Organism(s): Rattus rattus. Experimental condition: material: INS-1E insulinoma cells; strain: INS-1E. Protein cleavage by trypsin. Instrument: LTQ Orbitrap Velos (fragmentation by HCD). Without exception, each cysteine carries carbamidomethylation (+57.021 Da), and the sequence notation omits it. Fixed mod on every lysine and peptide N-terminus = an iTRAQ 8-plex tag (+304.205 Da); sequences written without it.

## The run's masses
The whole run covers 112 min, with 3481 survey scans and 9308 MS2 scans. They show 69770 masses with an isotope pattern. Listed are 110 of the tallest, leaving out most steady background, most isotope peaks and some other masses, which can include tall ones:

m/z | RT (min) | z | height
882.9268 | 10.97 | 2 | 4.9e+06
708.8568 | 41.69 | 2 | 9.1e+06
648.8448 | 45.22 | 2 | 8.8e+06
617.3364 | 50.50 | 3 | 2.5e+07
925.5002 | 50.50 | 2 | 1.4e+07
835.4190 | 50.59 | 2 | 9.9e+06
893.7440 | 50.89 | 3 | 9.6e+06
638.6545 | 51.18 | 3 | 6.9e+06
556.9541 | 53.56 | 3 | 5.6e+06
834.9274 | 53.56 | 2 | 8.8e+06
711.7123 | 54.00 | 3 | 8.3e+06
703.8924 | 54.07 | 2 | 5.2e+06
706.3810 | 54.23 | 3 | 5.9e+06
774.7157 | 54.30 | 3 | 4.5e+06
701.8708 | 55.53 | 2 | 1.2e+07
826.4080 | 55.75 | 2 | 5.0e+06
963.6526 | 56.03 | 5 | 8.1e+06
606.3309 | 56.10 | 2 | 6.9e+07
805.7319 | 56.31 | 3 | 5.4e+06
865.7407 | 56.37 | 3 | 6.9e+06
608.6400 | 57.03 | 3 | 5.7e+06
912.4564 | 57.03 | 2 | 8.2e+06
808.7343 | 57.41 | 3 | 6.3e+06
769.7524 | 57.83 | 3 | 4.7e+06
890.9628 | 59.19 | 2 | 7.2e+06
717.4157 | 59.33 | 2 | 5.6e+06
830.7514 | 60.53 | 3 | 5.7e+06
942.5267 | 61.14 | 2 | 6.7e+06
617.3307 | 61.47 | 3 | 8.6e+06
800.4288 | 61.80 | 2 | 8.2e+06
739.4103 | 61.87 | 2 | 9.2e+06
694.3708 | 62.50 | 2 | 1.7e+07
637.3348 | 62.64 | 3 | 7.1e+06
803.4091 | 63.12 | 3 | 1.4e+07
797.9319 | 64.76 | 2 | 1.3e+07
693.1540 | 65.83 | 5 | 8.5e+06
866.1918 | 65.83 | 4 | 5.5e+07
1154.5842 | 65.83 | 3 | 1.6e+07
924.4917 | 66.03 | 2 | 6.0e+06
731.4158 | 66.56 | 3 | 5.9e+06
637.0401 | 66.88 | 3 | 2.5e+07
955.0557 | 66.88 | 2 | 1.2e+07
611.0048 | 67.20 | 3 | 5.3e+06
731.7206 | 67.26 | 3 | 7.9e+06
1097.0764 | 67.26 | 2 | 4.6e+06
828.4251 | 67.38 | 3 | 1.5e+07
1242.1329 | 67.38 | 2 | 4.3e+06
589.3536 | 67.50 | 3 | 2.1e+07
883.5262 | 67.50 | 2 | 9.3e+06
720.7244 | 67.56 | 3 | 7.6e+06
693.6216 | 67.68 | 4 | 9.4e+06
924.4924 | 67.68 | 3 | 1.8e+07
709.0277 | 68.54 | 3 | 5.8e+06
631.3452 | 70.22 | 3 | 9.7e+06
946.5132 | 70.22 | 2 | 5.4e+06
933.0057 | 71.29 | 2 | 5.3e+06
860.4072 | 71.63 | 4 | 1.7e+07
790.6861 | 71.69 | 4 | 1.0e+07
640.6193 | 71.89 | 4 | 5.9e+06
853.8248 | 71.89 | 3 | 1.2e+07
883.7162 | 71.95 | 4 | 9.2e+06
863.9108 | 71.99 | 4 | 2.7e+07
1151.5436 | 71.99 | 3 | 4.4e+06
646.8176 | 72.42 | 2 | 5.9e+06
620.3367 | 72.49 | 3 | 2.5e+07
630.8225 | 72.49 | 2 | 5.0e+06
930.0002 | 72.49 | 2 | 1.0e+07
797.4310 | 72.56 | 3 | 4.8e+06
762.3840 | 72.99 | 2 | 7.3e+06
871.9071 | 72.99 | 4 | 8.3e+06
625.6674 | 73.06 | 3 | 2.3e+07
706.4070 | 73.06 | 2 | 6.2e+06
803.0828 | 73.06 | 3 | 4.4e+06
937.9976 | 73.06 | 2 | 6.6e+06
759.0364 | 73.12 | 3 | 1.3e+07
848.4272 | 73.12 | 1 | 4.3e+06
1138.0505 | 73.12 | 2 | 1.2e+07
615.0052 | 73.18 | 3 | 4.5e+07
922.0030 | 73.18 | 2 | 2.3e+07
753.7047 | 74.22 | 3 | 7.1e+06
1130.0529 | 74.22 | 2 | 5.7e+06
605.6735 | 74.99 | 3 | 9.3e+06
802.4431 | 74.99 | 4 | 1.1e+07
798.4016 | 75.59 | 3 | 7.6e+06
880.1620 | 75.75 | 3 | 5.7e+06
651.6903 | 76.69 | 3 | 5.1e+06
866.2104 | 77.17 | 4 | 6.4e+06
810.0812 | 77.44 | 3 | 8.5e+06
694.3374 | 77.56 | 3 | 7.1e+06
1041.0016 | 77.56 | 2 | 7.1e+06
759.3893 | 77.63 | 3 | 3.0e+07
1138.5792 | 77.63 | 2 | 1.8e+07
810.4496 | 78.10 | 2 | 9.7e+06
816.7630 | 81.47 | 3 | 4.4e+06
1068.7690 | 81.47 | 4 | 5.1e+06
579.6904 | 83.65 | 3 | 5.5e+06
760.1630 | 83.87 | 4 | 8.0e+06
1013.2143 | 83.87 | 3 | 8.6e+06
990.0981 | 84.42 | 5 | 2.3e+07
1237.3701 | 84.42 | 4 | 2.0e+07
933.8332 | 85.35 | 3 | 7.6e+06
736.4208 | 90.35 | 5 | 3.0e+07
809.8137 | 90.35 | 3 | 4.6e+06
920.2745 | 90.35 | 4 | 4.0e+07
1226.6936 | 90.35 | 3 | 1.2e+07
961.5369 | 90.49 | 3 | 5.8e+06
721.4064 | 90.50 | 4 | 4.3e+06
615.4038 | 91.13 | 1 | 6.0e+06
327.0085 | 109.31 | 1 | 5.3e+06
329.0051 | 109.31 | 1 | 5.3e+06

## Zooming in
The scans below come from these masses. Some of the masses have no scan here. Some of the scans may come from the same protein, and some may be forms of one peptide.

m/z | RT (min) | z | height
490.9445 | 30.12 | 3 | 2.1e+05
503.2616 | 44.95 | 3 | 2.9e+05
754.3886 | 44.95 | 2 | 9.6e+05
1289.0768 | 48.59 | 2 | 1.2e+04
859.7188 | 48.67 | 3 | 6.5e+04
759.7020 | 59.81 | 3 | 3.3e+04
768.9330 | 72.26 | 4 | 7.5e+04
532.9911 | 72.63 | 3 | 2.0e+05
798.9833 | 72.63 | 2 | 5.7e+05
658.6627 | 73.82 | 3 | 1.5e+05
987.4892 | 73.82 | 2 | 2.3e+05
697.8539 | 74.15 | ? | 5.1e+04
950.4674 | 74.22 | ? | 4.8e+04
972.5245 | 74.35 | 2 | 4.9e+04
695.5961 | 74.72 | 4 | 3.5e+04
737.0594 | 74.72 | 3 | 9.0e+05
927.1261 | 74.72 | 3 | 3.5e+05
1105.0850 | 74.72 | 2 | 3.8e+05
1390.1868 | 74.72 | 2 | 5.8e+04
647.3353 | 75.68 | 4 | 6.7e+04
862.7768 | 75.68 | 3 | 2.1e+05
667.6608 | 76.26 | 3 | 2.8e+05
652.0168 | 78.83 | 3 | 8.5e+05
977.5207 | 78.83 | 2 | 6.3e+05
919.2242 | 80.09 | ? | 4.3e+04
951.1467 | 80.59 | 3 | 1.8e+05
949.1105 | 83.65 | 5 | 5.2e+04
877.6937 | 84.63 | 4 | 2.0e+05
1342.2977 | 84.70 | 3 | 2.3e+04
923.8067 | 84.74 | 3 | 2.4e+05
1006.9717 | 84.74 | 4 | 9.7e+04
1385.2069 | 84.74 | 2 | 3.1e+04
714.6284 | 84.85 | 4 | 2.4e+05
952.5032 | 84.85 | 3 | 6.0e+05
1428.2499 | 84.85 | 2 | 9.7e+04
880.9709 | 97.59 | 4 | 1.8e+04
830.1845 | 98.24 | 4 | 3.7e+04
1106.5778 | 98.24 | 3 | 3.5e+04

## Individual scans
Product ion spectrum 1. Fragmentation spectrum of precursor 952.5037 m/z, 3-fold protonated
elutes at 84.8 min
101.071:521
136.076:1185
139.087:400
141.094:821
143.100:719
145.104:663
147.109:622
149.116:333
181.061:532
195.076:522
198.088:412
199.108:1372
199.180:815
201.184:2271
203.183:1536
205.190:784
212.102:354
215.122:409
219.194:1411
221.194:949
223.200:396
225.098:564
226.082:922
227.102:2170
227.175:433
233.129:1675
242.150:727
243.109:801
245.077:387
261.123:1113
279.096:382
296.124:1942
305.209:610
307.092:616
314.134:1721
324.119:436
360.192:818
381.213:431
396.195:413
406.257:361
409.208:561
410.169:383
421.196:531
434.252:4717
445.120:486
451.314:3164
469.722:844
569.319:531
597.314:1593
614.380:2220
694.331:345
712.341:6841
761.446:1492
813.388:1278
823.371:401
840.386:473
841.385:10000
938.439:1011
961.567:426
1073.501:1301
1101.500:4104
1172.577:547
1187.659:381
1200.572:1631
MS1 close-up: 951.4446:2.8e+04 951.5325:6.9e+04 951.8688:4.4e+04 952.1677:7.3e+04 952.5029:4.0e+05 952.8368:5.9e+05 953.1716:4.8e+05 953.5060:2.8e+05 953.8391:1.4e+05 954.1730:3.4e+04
Match: EYDEPYVLLQNPESLFYK
P(correct): 99%
Could also be: -
Ions assigned: {"451.314": "y1", "614.380": "y2", "761.446": "y3", "961.567": "y5", "1187.659": "y7", "434.252": "b1", "597.314": "b2", "712.341": "b3", "841.385": "b4", "938.439": "b5", "1101.500": "b6", "1200.572": "b7", "694.331": "b3-18", "823.371": "b4-18", "406.257": "a1", "569.319": "a2", "813.388": "a4", "1073.501": "a6", "1172.577": "a7", "199.108": "int. EP-28", "199.180": "int. LL-28", "212.102": "int. NP", "227.102": "int. EP", "227.175": "int. LL", "233.129": "int. PY-28", "242.150": "int. LQ", "243.109": "int. QN", "245.077": "int. DE", "261.123": "int. PY", "279.096": "int. YD", "296.124": "int. PES-18", "314.134": "int. PES", "360.192": "int. PYV", "101.071": "imm(Q)", "136.076": "imm(Y)", "305.209": "whole tag"}

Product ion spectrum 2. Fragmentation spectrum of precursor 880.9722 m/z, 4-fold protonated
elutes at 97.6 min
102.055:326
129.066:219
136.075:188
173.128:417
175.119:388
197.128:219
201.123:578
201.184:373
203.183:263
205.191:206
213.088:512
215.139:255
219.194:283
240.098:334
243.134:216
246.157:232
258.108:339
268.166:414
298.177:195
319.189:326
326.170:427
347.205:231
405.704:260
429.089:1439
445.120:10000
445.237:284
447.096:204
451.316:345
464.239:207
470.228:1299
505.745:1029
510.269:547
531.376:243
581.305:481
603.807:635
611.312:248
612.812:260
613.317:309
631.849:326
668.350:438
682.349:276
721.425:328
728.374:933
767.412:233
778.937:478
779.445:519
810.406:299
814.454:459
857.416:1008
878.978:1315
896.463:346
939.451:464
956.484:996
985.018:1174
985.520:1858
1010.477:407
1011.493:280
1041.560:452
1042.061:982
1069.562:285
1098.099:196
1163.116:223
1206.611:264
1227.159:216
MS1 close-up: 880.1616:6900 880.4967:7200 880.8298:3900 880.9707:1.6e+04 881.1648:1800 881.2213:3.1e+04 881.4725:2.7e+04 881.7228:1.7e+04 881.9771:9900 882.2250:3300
Match: SFEVELKDAEPDIIEQLVEFAYTAR
P(correct): 99%
Could also be: -
Ions assigned: {"175.119": "y1", "246.157": "y2", "347.205": "y3", "510.269": "y4", "581.305": "y5", "728.374": "y6", "857.416": "y7", "956.484": "y8", "1069.562": "y9", "668.350": "b3", "767.412": "b4", "896.463": "b5", "721.425": "b7^2+", "778.937": "b8^2+", "814.454": "b9^2+", "878.978": "b10^2+", "985.018": "b12^2+", "1041.560": "b13^2+", "1098.099": "b14^2+", "939.451": "y8-17", "470.228": "y8-17^2+", "326.170": "int. PDI", "102.055": "imm(E)", "136.075": "imm(Y)", "779.445": "b8^2+ isotope", "985.520": "b12^2+ isotope", "1042.061": "b13^2+ isotope"}

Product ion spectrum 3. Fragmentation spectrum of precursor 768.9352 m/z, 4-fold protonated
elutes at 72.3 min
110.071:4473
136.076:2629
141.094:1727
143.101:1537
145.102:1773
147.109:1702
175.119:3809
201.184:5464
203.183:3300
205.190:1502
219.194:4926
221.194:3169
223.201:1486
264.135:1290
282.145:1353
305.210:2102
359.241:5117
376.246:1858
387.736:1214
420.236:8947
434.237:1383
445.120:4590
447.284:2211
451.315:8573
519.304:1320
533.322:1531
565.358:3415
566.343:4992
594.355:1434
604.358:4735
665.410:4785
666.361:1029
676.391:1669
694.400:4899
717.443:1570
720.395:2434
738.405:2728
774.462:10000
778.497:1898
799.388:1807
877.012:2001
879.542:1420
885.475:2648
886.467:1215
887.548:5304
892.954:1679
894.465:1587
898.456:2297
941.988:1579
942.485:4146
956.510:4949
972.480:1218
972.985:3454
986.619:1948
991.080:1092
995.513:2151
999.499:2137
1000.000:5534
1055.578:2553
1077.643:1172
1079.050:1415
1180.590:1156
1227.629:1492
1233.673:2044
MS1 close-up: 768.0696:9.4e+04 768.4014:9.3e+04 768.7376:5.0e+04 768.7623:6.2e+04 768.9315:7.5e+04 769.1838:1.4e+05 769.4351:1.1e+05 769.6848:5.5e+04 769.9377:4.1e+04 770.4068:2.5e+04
Match: DLALGLVPGDRLVEIN[+0.9840]GQNVENK
P(correct): 75%
Could also be: DLALGLVPGDRLVEINGQN[+0.9840]VENK (prob. 5%)
Ions assigned, assuming the first: {"451.315": "y1", "565.358": "y2", "694.400": "y3", "995.513": "y15^2+", "420.236": "b1", "533.322": "b2", "604.358": "b3", "717.443": "b4", "774.462": "b5", "887.548": "b6", "986.619": "b7", "877.012": "b14^2+", "676.391": "y3-18", "305.210": "whole tag"}

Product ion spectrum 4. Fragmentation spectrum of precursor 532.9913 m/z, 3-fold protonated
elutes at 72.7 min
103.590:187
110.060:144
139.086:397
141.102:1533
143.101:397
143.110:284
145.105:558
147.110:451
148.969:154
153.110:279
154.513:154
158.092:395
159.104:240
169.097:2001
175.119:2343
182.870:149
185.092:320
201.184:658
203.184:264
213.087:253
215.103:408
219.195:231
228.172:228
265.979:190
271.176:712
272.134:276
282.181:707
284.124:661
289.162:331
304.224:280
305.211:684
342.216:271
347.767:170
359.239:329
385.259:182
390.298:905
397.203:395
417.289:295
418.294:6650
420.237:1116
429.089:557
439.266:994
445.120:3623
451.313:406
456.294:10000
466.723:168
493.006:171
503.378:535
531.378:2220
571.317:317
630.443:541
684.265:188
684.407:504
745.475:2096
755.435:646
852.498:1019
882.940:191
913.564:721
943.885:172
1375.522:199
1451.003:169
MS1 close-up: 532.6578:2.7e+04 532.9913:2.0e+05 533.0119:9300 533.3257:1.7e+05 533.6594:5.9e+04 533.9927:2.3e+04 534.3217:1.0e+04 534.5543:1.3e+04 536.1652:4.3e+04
Match: LIVDPALDPALR
P(correct): 99%
Could also be: -
Ions assigned: {"175.119": "y1", "359.239": "y3", "456.294": "y4", "571.317": "y5", "684.407": "y6", "755.435": "y7", "852.498": "y8", "418.294": "b1", "531.378": "b2", "630.443": "b3", "745.475": "b4", "913.564": "b6", "158.092": "y1-17", "271.176": "y2-17", "342.216": "y3-17", "439.266": "y4-17", "390.298": "a1", "503.378": "a2", "141.102": "int. PA-28", "169.097": "int. PA", "185.092": "int. DP-28", "213.087": "int. DP", "215.103": "int. VD", "282.181": "int. PAL", "284.124": "int. DPA", "397.203": "int. DPAL", "305.211": "whole tag"}

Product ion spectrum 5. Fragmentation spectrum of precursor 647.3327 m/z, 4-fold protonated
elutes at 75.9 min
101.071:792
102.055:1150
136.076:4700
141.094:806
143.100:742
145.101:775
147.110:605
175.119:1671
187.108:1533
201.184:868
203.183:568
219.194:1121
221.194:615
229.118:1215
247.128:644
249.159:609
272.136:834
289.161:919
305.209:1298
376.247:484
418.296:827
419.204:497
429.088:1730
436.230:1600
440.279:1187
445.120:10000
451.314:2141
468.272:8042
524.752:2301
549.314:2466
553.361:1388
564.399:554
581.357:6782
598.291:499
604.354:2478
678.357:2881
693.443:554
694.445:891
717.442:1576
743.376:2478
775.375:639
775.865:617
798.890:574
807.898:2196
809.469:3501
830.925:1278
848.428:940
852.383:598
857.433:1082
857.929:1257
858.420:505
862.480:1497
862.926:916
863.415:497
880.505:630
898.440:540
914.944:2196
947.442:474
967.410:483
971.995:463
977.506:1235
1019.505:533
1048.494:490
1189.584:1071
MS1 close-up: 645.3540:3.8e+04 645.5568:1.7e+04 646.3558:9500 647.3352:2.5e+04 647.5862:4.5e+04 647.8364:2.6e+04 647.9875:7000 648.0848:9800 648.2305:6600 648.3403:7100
Match: YLIDVEGM[+15.9949]RPDDAIELFNR
P(correct): 99%
Could also be: -
Ions assigned: {"175.119": "y1", "289.161": "y2", "436.230": "y3", "549.314": "y4", "678.357": "y5", "862.480": "y7", "977.506": "y8", "1189.584": "y10", "775.375": "y13^2+", "468.272": "b1", "581.357": "b2", "694.445": "b3", "809.469": "b4", "862.926": "b12^2+", "898.440": "b13^2+", "1019.505": "b15^2+", "272.136": "y2-17", "419.204": "y3-17", "743.376": "y13-64^2+", "440.279": "a1", "553.361": "a2", "229.118": "int. ID", "102.055": "imm(E)", "136.076": "imm(Y)", "305.209": "whole tag", "775.865": "y13^2+ isotope", "863.415": "b12^2+ isotope"}

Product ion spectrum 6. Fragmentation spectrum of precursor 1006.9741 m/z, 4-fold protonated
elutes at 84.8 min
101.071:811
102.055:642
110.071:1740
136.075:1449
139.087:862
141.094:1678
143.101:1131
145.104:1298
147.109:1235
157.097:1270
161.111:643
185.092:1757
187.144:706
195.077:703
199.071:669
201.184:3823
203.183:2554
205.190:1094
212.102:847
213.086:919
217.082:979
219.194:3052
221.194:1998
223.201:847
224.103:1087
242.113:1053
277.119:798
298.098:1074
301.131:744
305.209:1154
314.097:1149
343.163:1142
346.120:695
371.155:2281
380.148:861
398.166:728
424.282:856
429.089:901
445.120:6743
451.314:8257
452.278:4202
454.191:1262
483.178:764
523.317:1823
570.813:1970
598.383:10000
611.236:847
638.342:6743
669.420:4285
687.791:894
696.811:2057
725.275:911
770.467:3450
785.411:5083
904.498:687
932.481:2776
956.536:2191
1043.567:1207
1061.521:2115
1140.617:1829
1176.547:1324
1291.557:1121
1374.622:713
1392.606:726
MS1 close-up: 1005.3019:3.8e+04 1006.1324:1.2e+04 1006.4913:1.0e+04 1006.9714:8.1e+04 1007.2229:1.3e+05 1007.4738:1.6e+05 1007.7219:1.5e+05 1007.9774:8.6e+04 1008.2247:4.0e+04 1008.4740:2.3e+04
Match: FADFFEDDTISEYIYHCNAQNPSGETAFK
P(correct): 99%
Could also be: -
Ions assigned: {"451.314": "y1", "598.383": "y2", "669.420": "y3", "770.467": "y4", "956.536": "y6", "1043.567": "y7", "1140.617": "y8", "570.813": "y8^2+", "452.278": "b1", "523.317": "b2", "638.342": "b3", "785.411": "b4", "932.481": "b5", "1061.521": "b6", "1176.547": "b7", "1291.557": "b8", "1392.606": "b9", "1374.622": "b9-18", "424.282": "a1", "157.097": "int. PS-28", "185.092": "int. PS", "199.071": "int. DT-18", "212.102": "int. NP", "217.082": "int. DT", "224.103": "int. PSG-18", "242.113": "int. PSG", "277.119": "int. FE", "298.098": "int. HC", "301.131": "int. YH", "346.120": "int. CNA", "371.155": "int. PSGE", "380.148": "int. SEY", "483.178": "int. HCNA", "101.071": "imm(Q)", "102.055": "imm(E)", "110.071": "imm(H)", "136.075": "imm(Y)", "305.209": "whole tag"}

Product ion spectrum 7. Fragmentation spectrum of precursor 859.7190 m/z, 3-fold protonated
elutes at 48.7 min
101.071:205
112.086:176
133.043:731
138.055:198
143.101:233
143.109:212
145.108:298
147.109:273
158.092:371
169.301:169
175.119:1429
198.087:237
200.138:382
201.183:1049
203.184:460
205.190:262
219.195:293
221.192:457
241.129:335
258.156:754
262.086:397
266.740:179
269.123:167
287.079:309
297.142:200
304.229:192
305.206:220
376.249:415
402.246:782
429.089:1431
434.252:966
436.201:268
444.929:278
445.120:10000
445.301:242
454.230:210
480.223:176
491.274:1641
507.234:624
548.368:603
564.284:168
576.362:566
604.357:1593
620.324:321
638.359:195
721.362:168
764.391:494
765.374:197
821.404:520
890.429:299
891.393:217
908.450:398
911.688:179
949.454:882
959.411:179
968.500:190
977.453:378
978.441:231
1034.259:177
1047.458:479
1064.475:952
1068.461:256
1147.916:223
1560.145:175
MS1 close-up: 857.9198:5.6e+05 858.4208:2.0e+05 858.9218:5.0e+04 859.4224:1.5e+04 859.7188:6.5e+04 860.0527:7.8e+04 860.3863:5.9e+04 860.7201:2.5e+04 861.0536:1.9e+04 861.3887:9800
Match: EGICGSCAM[+15.9949]NIN[+0.9840]GGNTLACTR
P(correct): 90%
Could also be: -
Ions assigned: {"175.119": "y1", "436.201": "y3", "507.234": "y4", "620.324": "y5", "721.362": "y6", "949.454": "y9", "1064.475": "y10", "434.252": "b1", "491.274": "b2", "604.357": "b3", "764.391": "b4", "821.404": "b5", "908.450": "b6", "1068.461": "b7", "158.092": "y1-17", "258.156": "y2-18", "1047.458": "y10-17", "890.429": "b6-18", "576.362": "a3", "112.086": "imm(R-17)", "133.043": "imm(C(cam))", "305.206": "whole tag"}

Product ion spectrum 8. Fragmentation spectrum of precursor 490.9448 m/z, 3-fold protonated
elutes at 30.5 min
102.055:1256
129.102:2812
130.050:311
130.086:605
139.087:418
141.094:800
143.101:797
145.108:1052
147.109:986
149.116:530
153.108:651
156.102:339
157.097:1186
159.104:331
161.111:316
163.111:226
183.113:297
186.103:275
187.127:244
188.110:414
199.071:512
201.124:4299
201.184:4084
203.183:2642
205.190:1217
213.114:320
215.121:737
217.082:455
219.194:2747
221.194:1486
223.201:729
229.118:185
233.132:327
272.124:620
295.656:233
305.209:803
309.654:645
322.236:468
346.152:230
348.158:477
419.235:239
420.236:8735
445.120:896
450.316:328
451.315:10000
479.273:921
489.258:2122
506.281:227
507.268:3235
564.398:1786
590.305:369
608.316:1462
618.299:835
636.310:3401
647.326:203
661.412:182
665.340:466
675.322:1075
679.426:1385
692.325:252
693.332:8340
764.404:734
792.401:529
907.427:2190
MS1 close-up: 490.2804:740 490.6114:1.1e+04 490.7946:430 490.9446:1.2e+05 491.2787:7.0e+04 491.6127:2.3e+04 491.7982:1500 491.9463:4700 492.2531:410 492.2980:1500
Match: not identified

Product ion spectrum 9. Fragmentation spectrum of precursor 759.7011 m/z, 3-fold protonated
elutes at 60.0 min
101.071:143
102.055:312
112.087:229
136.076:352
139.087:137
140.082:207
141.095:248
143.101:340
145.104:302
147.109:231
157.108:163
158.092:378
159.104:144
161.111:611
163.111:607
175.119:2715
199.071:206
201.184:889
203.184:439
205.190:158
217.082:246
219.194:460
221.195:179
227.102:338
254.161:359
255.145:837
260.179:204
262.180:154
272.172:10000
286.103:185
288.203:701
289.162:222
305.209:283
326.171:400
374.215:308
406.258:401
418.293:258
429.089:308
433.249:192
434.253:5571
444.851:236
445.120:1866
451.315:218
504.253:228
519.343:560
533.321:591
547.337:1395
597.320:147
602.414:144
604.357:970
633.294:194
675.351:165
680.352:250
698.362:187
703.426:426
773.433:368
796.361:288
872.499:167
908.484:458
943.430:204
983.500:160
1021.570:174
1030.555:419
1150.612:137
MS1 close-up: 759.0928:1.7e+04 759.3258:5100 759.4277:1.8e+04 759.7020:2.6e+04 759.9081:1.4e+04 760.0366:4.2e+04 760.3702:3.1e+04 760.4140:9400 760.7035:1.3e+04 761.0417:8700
Match: EVAVSESEAQFYEQNSR
P(correct): 99%
Could also be: -
Ions assigned: {"175.119": "y1", "504.253": "y4", "633.294": "y5", "796.361": "y6", "943.430": "y7", "434.253": "b1", "533.321": "b2", "604.357": "b3", "703.426": "b4", "157.108": "y1-18", "158.092": "y1-17", "406.258": "a1", "101.071": "imm(Q)", "102.055": "imm(E)", "112.087": "imm(R-17)", "136.076": "imm(Y)", "305.209": "whole tag"}

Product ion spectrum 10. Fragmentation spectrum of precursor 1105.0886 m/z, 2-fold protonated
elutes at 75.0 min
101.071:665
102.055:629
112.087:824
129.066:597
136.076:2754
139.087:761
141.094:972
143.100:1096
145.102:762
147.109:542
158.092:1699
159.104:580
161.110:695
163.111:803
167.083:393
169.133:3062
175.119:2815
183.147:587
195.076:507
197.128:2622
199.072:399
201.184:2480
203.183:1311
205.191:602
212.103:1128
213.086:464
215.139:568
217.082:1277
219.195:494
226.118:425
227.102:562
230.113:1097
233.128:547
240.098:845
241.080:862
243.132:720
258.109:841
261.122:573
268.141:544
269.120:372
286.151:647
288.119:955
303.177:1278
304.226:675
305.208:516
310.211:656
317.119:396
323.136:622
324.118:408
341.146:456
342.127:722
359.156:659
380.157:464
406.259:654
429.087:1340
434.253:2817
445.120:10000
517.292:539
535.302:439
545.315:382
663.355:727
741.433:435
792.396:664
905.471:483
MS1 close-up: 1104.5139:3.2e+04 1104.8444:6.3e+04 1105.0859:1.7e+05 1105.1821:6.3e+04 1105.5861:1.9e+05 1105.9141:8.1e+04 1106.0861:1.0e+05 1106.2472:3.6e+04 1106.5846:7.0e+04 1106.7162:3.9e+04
Match: ETQELLSEAYPVLEQR
P(correct): 99%
Could also be: -
Ions assigned: {"175.119": "y1", "303.177": "y2", "545.315": "y4", "741.433": "y6", "434.253": "b1", "535.302": "b2", "663.355": "b3", "792.396": "b4", "905.471": "b5", "158.092": "y1-17", "286.151": "y2-17", "517.292": "b2-18", "406.259": "a1", "288.119": "int. SEA", "310.211": "int. PVL", "341.146": "int. TQE-18", "359.156": "int. TQE", "101.071": "imm(Q)", "102.055": "imm(E)", "112.087": "imm(R-17)", "136.076": "imm(Y)", "305.208": "whole tag"}

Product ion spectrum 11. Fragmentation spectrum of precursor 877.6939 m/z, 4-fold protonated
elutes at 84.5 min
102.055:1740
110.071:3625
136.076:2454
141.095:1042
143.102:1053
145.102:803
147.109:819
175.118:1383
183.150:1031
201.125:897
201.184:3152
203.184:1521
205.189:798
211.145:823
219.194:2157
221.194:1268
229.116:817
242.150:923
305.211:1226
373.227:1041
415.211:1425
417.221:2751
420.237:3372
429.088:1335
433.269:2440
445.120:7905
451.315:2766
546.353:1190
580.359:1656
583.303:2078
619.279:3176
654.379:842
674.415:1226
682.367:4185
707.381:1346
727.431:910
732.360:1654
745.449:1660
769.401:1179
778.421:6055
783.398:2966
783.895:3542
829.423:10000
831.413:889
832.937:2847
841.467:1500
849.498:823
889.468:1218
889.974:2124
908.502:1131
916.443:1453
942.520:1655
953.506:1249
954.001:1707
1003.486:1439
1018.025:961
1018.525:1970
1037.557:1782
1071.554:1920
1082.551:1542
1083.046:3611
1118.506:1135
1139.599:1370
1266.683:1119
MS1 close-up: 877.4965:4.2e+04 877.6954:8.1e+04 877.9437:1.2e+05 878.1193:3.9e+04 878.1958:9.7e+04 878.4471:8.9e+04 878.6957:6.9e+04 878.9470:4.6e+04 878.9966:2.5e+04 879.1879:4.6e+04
Match: QLQAYEVEYHVLQEELIDSSPLSDNQR
P(correct): 99%
Could also be: -
Ions assigned: {"175.118": "y1", "417.221": "y3", "619.279": "y5", "732.360": "y6", "829.423": "y7", "415.211": "y7^2+", "916.443": "y8", "1003.486": "y9", "1118.506": "y10", "433.269": "b1", "546.353": "b2", "674.415": "b3", "745.449": "b4", "908.502": "b5", "1037.557": "b6", "783.398": "b10^2+", "832.937": "b11^2+", "889.468": "b12^2+", "953.506": "b13^2+", "1018.025": "b14^2+", "1082.551": "b15^2+", "727.431": "b4-18", "183.150": "int. PL-28", "201.125": "int. LS", "211.145": "int. PL", "229.116": "int. EV", "242.150": "int. LQ", "102.055": "imm(E)", "110.071": "imm(H)", "136.076": "imm(Y)", "305.211": "whole tag", "783.895": "b10^2+ isotope", "889.974": "b12^2+ isotope", "954.001": "b13^2+ isotope", "1018.525": "b14^2+ isotope", "1083.046": "b15^2+ isotope"}

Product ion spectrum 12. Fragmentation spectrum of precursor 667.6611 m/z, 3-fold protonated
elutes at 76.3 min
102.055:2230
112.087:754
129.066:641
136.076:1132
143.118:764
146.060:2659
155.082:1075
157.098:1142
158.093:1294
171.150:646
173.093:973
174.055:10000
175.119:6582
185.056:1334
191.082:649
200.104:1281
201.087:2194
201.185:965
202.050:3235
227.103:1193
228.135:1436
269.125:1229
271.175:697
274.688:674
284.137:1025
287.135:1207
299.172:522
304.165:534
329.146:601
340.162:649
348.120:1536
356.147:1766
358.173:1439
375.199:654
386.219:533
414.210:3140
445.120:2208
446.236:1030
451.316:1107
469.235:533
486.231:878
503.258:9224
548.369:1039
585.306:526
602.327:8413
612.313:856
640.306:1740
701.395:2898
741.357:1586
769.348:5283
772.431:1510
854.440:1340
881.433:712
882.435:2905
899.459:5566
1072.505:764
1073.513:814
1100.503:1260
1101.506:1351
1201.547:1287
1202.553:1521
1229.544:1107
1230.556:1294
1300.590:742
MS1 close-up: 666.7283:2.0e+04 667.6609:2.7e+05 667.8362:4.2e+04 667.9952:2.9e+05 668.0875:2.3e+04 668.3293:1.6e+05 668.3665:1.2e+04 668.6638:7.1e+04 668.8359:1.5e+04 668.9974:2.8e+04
Match: no peptide assigned

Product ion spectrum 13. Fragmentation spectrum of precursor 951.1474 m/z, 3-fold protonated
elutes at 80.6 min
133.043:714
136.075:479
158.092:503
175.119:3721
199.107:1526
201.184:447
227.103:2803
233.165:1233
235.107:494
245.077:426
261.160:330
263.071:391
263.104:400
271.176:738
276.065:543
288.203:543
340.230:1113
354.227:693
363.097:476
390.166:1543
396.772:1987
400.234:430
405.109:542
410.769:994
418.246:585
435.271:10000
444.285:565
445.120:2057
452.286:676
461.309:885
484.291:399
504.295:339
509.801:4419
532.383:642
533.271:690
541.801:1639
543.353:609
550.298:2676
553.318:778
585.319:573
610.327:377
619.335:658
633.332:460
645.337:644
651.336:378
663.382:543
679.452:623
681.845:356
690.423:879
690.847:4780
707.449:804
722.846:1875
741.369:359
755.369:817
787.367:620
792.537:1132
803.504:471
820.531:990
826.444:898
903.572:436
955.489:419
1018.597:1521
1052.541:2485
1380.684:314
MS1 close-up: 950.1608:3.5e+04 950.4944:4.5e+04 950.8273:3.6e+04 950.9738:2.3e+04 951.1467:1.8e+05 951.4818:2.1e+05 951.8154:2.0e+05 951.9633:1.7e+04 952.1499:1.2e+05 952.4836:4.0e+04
Match: RVFIM[+15.9949]DSCDELIPEYLN[+0.9840]FIR
P(correct): 99%
Could also be: -
Ions assigned: {"175.119": "y1", "288.203": "y2", "435.271": "y3", "550.298": "y4", "663.382": "y5", "826.444": "y6", "955.489": "y7", "1052.541": "y8", "461.309": "b1", "707.449": "b3", "354.227": "b3^2+", "820.531": "b4", "410.769": "b4^2+", "484.291": "b5^2+", "541.801": "b6^2+", "585.319": "b7^2+", "722.846": "b9^2+", "787.367": "b10^2+", "158.092": "y1-17", "271.176": "y2-17", "418.246": "y3-17", "533.271": "y4-17", "543.353": "b2-17", "690.423": "b3-17", "803.504": "b4-17", "903.572": "b5-64", "1018.597": "b6-64", "1380.684": "b9-64", "532.383": "a2", "679.452": "a3", "792.537": "a4", "199.107": "int. PE-28", "227.103": "int. PE", "233.165": "int. FI-28", "235.107": "int. N[+0.9840]F-28", "245.077": "int. DE", "261.160": "int. FI", "263.071": "int. M[+15.9949]D", "263.104": "int. N[+0.9840]F", "276.065": "int. CD", "363.097": "int. DSC", "390.166": "int. PEY", "405.109": "int. CDE", "133.043": "imm(C(cam))", "136.075": "imm(Y)"}

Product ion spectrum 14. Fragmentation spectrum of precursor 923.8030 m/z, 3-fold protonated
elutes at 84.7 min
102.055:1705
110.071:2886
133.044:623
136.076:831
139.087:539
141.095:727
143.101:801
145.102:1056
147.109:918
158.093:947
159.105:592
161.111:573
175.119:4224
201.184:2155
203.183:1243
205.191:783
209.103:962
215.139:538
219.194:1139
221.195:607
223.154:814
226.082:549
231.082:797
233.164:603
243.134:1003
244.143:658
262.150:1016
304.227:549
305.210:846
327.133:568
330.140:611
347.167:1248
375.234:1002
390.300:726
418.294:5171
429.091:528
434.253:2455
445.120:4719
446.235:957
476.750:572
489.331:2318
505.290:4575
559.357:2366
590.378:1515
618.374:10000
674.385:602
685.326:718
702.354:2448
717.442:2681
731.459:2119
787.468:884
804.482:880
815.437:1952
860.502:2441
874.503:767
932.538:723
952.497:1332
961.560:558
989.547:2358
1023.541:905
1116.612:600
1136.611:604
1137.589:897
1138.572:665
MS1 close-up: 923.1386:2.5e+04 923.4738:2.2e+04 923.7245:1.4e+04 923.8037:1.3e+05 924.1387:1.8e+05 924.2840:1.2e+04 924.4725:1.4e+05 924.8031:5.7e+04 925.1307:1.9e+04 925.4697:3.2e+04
Match: EAIVSQM[+15.9949]TEACLNQSLDALLSR
P(correct): 99%
Could also be: -
Ions assigned: {"175.119": "y1", "262.150": "y2", "375.234": "y3", "559.357": "y5", "674.385": "y6", "787.468": "y7", "874.503": "y8", "1116.612": "y10", "434.253": "b1", "505.290": "b2", "618.374": "b3", "717.442": "b4", "804.482": "b5", "932.538": "b6", "158.093": "y1-17", "244.143": "y2-18", "590.378": "a3", "330.140": "int. NQS", "102.055": "imm(E)", "133.044": "imm(C(cam))", "305.210": "whole tag"}

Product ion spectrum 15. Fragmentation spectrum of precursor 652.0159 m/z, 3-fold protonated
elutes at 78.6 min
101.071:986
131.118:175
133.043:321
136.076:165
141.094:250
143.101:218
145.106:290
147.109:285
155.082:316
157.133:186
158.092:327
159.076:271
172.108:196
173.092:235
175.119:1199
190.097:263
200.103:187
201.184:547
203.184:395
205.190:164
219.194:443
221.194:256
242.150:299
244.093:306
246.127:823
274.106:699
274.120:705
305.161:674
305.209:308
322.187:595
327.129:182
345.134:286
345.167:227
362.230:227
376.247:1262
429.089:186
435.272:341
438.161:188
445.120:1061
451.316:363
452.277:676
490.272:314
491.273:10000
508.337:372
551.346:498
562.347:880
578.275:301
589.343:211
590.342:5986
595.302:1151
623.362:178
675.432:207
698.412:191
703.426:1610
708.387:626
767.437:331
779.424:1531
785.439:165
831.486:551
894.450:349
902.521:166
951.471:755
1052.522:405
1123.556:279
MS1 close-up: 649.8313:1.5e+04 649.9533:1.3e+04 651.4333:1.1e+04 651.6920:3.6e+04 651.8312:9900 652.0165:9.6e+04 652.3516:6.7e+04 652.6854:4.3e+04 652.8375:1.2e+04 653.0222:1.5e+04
Match: ADVIQATGDAICIFR
P(correct): 99%
Could also be: -
Ions assigned: {"175.119": "y1", "322.187": "y2", "435.272": "y3", "595.302": "y4", "708.387": "y5", "779.424": "y6", "894.450": "y7", "951.471": "y8", "1052.522": "y9", "1123.556": "y10", "376.247": "b1", "491.273": "b2", "590.342": "b3", "703.426": "b4", "831.486": "b5", "902.521": "b6", "158.092": "y1-17", "305.161": "y2-17", "578.275": "y4-17", "562.347": "a3", "675.432": "a4", "155.082": "int. AT-18", "159.076": "int. TG", "172.108": "int. QA-28", "173.092": "int. AT", "200.103": "int. QA", "242.150": "int. IQ", "244.093": "int. GDA", "246.127": "int. IC-28", "274.106": "int. TGD", "274.120": "int. IC", "101.071": "imm(Q)", "133.043": "imm(C(cam))", "305.209": "whole tag"}

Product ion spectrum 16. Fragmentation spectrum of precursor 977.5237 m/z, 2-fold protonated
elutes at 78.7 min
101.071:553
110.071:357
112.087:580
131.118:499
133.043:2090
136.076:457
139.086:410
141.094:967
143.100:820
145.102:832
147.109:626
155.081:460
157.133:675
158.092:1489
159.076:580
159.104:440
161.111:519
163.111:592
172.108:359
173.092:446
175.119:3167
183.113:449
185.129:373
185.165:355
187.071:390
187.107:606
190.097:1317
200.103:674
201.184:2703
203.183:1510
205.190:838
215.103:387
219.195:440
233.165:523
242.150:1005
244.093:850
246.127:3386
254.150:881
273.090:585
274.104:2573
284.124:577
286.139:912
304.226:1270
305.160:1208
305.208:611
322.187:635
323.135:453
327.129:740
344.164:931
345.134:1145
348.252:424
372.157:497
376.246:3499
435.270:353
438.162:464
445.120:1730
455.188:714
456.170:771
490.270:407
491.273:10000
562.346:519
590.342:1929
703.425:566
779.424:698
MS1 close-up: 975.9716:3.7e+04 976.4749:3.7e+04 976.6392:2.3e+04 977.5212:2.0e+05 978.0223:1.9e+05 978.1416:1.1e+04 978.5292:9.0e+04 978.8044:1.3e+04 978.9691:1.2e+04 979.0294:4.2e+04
The same neutral mass as scan 15, in a different charge state and at about the same time. Shared peaks include that scan's b1, b2, b3, b4, y1, y2, y3 and y6.
Match: ADVIQATGDAICIFR
P(correct): 99%
Could also be: -
Ions assigned: {"175.119": "y1", "322.187": "y2", "435.270": "y3", "779.424": "y6", "376.246": "b1", "491.273": "b2", "590.342": "b3", "703.425": "b4", "158.092": "y1-17", "305.160": "y2-17", "348.252": "a1", "562.346": "a3", "244.093": "int. GDA", "274.104": "int. TGD", "345.134": "int. ATGD", "101.071": "imm(Q)", "112.087": "imm(R-17)", "133.043": "imm(C(cam))", "305.208": "whole tag"}

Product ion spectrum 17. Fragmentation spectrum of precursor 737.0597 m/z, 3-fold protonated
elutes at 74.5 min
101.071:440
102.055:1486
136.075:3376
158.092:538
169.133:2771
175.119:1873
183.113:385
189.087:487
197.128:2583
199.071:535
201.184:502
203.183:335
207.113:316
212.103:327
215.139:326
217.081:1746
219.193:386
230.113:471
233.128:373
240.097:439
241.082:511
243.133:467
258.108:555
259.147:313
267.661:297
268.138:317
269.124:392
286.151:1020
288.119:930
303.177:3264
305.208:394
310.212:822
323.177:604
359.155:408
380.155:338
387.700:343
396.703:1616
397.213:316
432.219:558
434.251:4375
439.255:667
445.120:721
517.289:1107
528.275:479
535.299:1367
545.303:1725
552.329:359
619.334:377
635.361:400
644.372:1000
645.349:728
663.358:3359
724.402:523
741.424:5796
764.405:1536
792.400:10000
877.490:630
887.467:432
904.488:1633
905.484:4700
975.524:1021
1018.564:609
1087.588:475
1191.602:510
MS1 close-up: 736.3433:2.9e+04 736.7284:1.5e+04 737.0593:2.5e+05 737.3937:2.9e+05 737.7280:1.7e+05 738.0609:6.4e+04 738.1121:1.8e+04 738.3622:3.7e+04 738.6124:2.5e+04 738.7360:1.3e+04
Same neutral mass as scan 10, at another charge and at about the same time. Shared peaks include that scan's b2, b3, b4, b5, y1, y2, y4 and y6.
Match: ETQELLSEAYPVLEQR
P(correct): 99%
Could also be: -
Ions assigned: {"175.119": "y1", "303.177": "y2", "432.219": "y3", "545.303": "y4", "644.372": "y5", "741.424": "y6", "904.488": "y7", "975.524": "y8", "1191.602": "y10", "434.251": "b1", "535.299": "b2", "663.358": "b3", "792.400": "b4", "905.484": "b5", "1018.564": "b6", "158.092": "y1-17", "286.151": "y2-17", "528.275": "y4-17", "724.402": "y6-17", "517.289": "b2-18", "645.349": "b3-18", "887.467": "b5-18", "1087.588": "b7-18", "635.361": "a3", "764.405": "a4", "877.490": "a5", "169.133": "int. PV-28", "189.087": "int. SE-28", "197.128": "int. PV", "199.071": "int. SE-18", "212.103": "int. TQ-18", "215.139": "int. EL-28", "217.081": "int. SE", "230.113": "int. TQ", "240.097": "int. QE-18", "243.133": "int. EL", "258.108": "int. QE", "288.119": "int. SEA", "310.212": "int. PVL", "359.155": "int. TQE", "439.255": "int. PVLE", "101.071": "imm(Q)", "102.055": "imm(E)", "136.075": "imm(Y)", "305.208": "whole tag"}

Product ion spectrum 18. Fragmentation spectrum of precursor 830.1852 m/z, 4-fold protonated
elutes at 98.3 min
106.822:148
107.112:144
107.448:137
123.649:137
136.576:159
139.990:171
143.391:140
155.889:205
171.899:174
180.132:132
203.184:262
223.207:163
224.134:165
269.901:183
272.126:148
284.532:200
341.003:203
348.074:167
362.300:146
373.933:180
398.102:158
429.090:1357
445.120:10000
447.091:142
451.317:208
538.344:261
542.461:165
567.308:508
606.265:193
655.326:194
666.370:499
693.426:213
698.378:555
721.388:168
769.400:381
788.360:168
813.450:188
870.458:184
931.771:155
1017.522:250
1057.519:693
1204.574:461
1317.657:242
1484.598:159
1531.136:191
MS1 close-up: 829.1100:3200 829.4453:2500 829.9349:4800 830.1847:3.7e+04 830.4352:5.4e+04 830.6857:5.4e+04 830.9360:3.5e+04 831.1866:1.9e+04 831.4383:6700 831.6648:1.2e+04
Match: FDVFEDFISPTTAAQTLLFTACSK
P(correct): 99%
Could also be: -
Ions assigned: {"451.317": "y1", "538.344": "y2", "698.378": "y3", "769.400": "y4", "870.458": "y5", "1017.522": "y6", "567.308": "b2", "666.370": "b3", "813.450": "b4", "1057.519": "b6", "1204.574": "b7", "1317.657": "b8"}

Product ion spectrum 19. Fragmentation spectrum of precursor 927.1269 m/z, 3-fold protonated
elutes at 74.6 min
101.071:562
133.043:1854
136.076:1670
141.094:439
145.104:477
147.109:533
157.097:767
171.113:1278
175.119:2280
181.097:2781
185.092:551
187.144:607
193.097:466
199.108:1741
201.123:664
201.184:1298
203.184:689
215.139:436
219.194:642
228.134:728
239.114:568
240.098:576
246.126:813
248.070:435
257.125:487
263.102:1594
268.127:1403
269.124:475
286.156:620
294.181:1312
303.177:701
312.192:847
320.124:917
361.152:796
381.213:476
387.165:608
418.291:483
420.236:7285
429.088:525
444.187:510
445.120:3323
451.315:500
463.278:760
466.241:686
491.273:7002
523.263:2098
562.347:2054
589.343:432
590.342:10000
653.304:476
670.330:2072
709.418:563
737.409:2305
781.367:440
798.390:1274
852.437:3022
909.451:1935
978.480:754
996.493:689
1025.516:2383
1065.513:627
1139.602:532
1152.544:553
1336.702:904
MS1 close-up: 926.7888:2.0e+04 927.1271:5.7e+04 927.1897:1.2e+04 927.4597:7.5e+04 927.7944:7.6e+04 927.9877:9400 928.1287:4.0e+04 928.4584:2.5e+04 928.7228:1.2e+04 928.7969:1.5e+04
Match: DAVFDGSSCISPTIVQQFGYQR
P(correct): 99%
Could also be: -
Ions assigned: {"175.119": "y1", "303.177": "y2", "466.241": "y3", "523.263": "y4", "670.330": "y5", "798.390": "y6", "1025.516": "y8", "1336.702": "y11", "420.236": "b1", "491.273": "b2", "590.342": "b3", "737.409": "b4", "852.437": "b5", "996.493": "b7", "653.304": "y5-17", "781.367": "y6-17", "978.480": "b7-18", "1065.513": "b8-18", "463.278": "a2", "562.347": "a3", "709.418": "a4", "157.097": "int. SP-28", "171.113": "int. AV", "181.097": "int. PT-18", "185.092": "int. SP", "187.144": "int. TI-28", "199.108": "int. PT", "201.123": "int. IS", "215.139": "int. TI", "228.134": "int. VQ", "248.070": "int. SC", "257.125": "int. QQ", "263.102": "int. FD", "294.181": "int. PTI-18", "312.192": "int. PTI", "320.124": "int. FDG", "361.152": "int. SCI", "101.071": "imm(Q)", "133.043": "imm(C(cam))", "136.076": "imm(Y)"}

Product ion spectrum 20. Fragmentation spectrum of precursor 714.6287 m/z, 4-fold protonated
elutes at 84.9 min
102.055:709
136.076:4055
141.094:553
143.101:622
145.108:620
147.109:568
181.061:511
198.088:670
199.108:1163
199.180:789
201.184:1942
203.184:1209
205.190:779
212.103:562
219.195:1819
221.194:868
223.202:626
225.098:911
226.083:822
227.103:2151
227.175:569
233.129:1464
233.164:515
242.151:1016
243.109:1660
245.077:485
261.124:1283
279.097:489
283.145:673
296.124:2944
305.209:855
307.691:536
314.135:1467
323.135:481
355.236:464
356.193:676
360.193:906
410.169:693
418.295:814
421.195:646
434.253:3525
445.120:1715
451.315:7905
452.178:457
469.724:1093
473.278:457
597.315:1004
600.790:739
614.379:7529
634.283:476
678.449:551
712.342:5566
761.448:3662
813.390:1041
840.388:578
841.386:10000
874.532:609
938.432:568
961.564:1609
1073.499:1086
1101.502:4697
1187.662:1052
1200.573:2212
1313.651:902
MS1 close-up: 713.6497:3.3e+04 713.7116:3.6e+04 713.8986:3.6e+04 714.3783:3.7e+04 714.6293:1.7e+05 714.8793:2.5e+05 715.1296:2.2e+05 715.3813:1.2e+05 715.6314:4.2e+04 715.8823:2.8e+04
The same neutral mass as scan 1, in a different charge state and at about the same time. The peaks in common include scan 1's b5, b6, b7, y1, y2, y3, y5 and y7.
Match: EYDEPYVLLQNPESLFYK
P(correct): 99%
Could also be: -
Ions assigned: {"451.315": "y1", "614.379": "y2", "307.691": "y2^2+", "761.448": "y3", "874.532": "y4", "961.564": "y5", "1187.662": "y7", "434.253": "b1", "597.315": "b2", "712.342": "b3", "841.386": "b4", "938.432": "b5", "1101.502": "b6", "1200.573": "b7", "1313.651": "b8", "813.390": "a4", "1073.499": "a6", "199.108": "int. EP-28", "199.180": "int. LL-28", "212.103": "int. NP", "227.103": "int. EP", "227.175": "int. LL", "233.129": "int. PY-28", "242.151": "int. LQ", "243.109": "int. QN", "245.077": "int. DE", "261.124": "int. PY", "279.097": "int. YD", "296.124": "int. PES-18", "314.135": "int. PES", "355.236": "int. LLQ", "356.193": "int. LQN", "360.193": "int. PYV", "473.278": "int. PYVL", "102.055": "imm(E)", "136.076": "imm(Y)", "305.209": "whole tag"}

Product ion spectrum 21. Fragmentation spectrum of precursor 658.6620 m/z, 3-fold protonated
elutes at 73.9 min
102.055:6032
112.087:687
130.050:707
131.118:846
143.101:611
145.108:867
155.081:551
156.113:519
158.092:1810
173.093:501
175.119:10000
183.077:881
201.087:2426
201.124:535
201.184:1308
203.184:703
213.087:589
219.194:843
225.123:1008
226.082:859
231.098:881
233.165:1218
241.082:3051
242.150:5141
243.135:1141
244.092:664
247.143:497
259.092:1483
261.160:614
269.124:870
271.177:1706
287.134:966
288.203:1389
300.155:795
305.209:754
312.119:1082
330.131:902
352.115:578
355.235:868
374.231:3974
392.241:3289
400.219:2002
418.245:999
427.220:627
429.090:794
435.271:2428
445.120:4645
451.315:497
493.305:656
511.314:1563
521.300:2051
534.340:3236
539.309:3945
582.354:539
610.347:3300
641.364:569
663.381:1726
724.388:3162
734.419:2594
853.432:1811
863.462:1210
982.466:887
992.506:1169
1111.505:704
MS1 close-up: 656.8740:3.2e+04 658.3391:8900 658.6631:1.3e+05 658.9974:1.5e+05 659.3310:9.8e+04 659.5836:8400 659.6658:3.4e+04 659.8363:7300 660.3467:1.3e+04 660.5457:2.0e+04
Match: SFANEEEEAEVFLR
P(correct): 99%
Could also be: -
Ions assigned: {"175.119": "y1", "288.203": "y2", "435.271": "y3", "534.340": "y4", "663.381": "y5", "734.419": "y6", "863.462": "y7", "992.506": "y8", "392.241": "b1", "539.309": "b2", "610.347": "b3", "724.388": "b4", "853.432": "b5", "982.466": "b6", "1111.505": "b7", "158.092": "y1-17", "271.177": "y2-17", "418.245": "y3-17", "521.300": "b2-18", "511.314": "a2", "582.354": "a3", "173.093": "int. EA-28", "183.077": "int. EA-18", "201.087": "int. EA", "226.082": "int. NE-18", "231.098": "int. EE-28", "233.165": "int. FL-28", "241.082": "int. EE-18", "244.092": "int. NE", "247.143": "int. VF", "259.092": "int. EE", "261.160": "int. FL", "300.155": "int. AEV", "312.119": "int. EEA-18", "330.131": "int. EEA", "102.055": "imm(E)", "112.087": "imm(R-17)", "305.209": "whole tag"}

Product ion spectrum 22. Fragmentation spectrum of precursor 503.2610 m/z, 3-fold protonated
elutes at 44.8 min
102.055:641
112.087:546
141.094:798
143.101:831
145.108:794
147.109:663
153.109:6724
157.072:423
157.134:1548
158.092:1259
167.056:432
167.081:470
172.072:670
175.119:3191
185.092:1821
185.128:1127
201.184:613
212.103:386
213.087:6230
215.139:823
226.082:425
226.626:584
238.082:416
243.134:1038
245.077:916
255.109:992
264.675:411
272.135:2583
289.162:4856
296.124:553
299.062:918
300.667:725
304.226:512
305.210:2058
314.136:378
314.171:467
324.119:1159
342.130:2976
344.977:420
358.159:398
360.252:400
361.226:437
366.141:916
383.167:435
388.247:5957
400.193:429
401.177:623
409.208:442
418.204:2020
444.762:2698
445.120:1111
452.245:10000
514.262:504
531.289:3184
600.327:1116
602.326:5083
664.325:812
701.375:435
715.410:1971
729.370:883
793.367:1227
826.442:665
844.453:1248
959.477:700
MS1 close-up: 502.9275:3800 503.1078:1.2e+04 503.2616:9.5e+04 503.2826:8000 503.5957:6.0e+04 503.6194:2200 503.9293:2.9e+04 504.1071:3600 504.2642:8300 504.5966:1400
Match: M[+15.9949]PDELALENR
P(correct): 99%
Could also be: -
Ions assigned: {"175.119": "y1", "289.162": "y2", "418.204": "y3", "531.289": "y4", "602.326": "y5", "715.410": "y6", "844.453": "y7", "959.477": "y8", "452.245": "b1", "664.325": "b3", "793.367": "b4", "158.092": "y1-17", "272.135": "y2-17", "400.193": "y3-18", "401.177": "y3-17", "514.262": "y4-17", "826.442": "y7-18", "600.327": "b3-64", "729.370": "b4-64", "157.134": "int. LA-28", "185.092": "int. PD-28", "185.128": "int. LA", "213.087": "int. PD", "215.139": "int. EL-28", "243.134": "int. EL", "245.077": "int. DE", "314.171": "int. ELA", "324.119": "int. PDE-18", "342.130": "int. PDE", "358.159": "int. DEL", "102.055": "imm(E)", "112.087": "imm(R-17)", "305.210": "whole tag"}

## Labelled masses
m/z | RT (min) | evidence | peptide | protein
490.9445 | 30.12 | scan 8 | not assigned | -
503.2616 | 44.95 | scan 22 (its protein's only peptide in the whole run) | M[+15.9949]PDELALENR | Larp4 (rests on one peptide)
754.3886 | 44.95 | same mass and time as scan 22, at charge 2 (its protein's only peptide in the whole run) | M[+15.9949]PDELALENR | Larp4 (rests on one peptide)
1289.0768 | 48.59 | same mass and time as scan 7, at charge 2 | EGICGSCAM[+15.9949]NIN[+0.9840]GGNTLACTR | Sdhb
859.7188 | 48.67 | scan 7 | EGICGSCAM[+15.9949]NIN[+0.9840]GGNTLACTR | Sdhb
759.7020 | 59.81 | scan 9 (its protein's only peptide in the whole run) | EVAVSESEAQFYEQNSR | Naglu (rests on one peptide)
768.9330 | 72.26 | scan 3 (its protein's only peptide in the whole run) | DLALGLVPGDRLVEIN[+0.9840]GQNVENK (uncertain) | Myo18a (rests on one peptide)
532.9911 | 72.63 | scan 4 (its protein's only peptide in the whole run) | LIVDPALDPALR | Setd1a (rests on one peptide)
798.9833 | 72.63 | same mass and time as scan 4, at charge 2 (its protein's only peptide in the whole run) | LIVDPALDPALR | Setd1a (rests on one peptide)
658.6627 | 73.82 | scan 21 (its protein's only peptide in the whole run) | SFANEEEEAEVFLR | Abcb9 (rests on one peptide)
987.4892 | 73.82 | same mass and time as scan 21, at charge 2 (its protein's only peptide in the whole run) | SFANEEEEAEVFLR | Abcb9 (rests on one peptide)
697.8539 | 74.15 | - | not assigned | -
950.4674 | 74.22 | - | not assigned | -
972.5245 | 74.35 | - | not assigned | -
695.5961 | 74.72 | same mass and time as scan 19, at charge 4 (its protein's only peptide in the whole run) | DAVFDGSSCISPTIVQQFGYQR | Raf1 (rests on one peptide)
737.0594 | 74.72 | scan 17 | ETQELLSEAYPVLEQR | Vezt
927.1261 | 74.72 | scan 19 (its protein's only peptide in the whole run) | DAVFDGSSCISPTIVQQFGYQR | Raf1 (rests on one peptide)
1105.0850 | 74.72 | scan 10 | ETQELLSEAYPVLEQR | Vezt
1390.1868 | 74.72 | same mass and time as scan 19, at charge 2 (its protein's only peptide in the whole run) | DAVFDGSSCISPTIVQQFGYQR | Raf1 (rests on one peptide)
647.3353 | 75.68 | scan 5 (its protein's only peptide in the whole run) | YLIDVEGM[+15.9949]RPDDAIELFNR | Dusp11 (rests on one peptide)
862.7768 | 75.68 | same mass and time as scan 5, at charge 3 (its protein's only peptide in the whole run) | YLIDVEGM[+15.9949]RPDDAIELFNR | Dusp11 (rests on one peptide)
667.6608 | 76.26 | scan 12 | not assigned | -
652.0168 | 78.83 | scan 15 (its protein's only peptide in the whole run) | ADVIQATGDAICIFR | Ssrp1 (rests on one peptide)
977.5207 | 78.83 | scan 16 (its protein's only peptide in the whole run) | ADVIQATGDAICIFR | Ssrp1 (rests on one peptide)
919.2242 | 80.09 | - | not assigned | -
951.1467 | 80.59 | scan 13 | RVFIM[+15.9949]DSCDELIPEYLN[+0.9840]FIR | Hsp90ab1
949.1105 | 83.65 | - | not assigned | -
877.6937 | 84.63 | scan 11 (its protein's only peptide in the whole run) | QLQAYEVEYHVLQEELIDSSPLSDNQR | Tbc1d1 (rests on one peptide)
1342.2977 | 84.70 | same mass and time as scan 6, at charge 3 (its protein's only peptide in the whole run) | FADFFEDDTISEYIYHCNAQNPSGETAFK | Abhd4 (rests on one peptide)
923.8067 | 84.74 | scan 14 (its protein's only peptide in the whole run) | EAIVSQM[+15.9949]TEACLNQSLDALLSR | Ripk2 (rests on one peptide)
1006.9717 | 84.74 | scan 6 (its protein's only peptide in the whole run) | FADFFEDDTISEYIYHCNAQNPSGETAFK | Abhd4 (rests on one peptide)
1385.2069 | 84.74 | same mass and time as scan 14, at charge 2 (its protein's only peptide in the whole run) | EAIVSQM[+15.9949]TEACLNQSLDALLSR | Ripk2 (rests on one peptide)
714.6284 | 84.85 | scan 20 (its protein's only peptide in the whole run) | EYDEPYVLLQNPESLFYK | Abcc4 (rests on one peptide)
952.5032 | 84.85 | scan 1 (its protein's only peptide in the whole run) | EYDEPYVLLQNPESLFYK | Abcc4 (rests on one peptide)
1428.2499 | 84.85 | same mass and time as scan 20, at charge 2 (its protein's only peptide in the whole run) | EYDEPYVLLQNPESLFYK | Abcc4 (rests on one peptide)
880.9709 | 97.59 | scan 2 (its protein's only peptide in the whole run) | SFEVELKDAEPDIIEQLVEFAYTAR | Klhl7 (rests on one peptide)
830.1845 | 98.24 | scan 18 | FDVFEDFISPTTAAQTLLFTACSK | Ipo7
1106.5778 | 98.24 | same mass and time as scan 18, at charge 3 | FDVFEDFISPTTAAQTLLFTACSK | Ipo7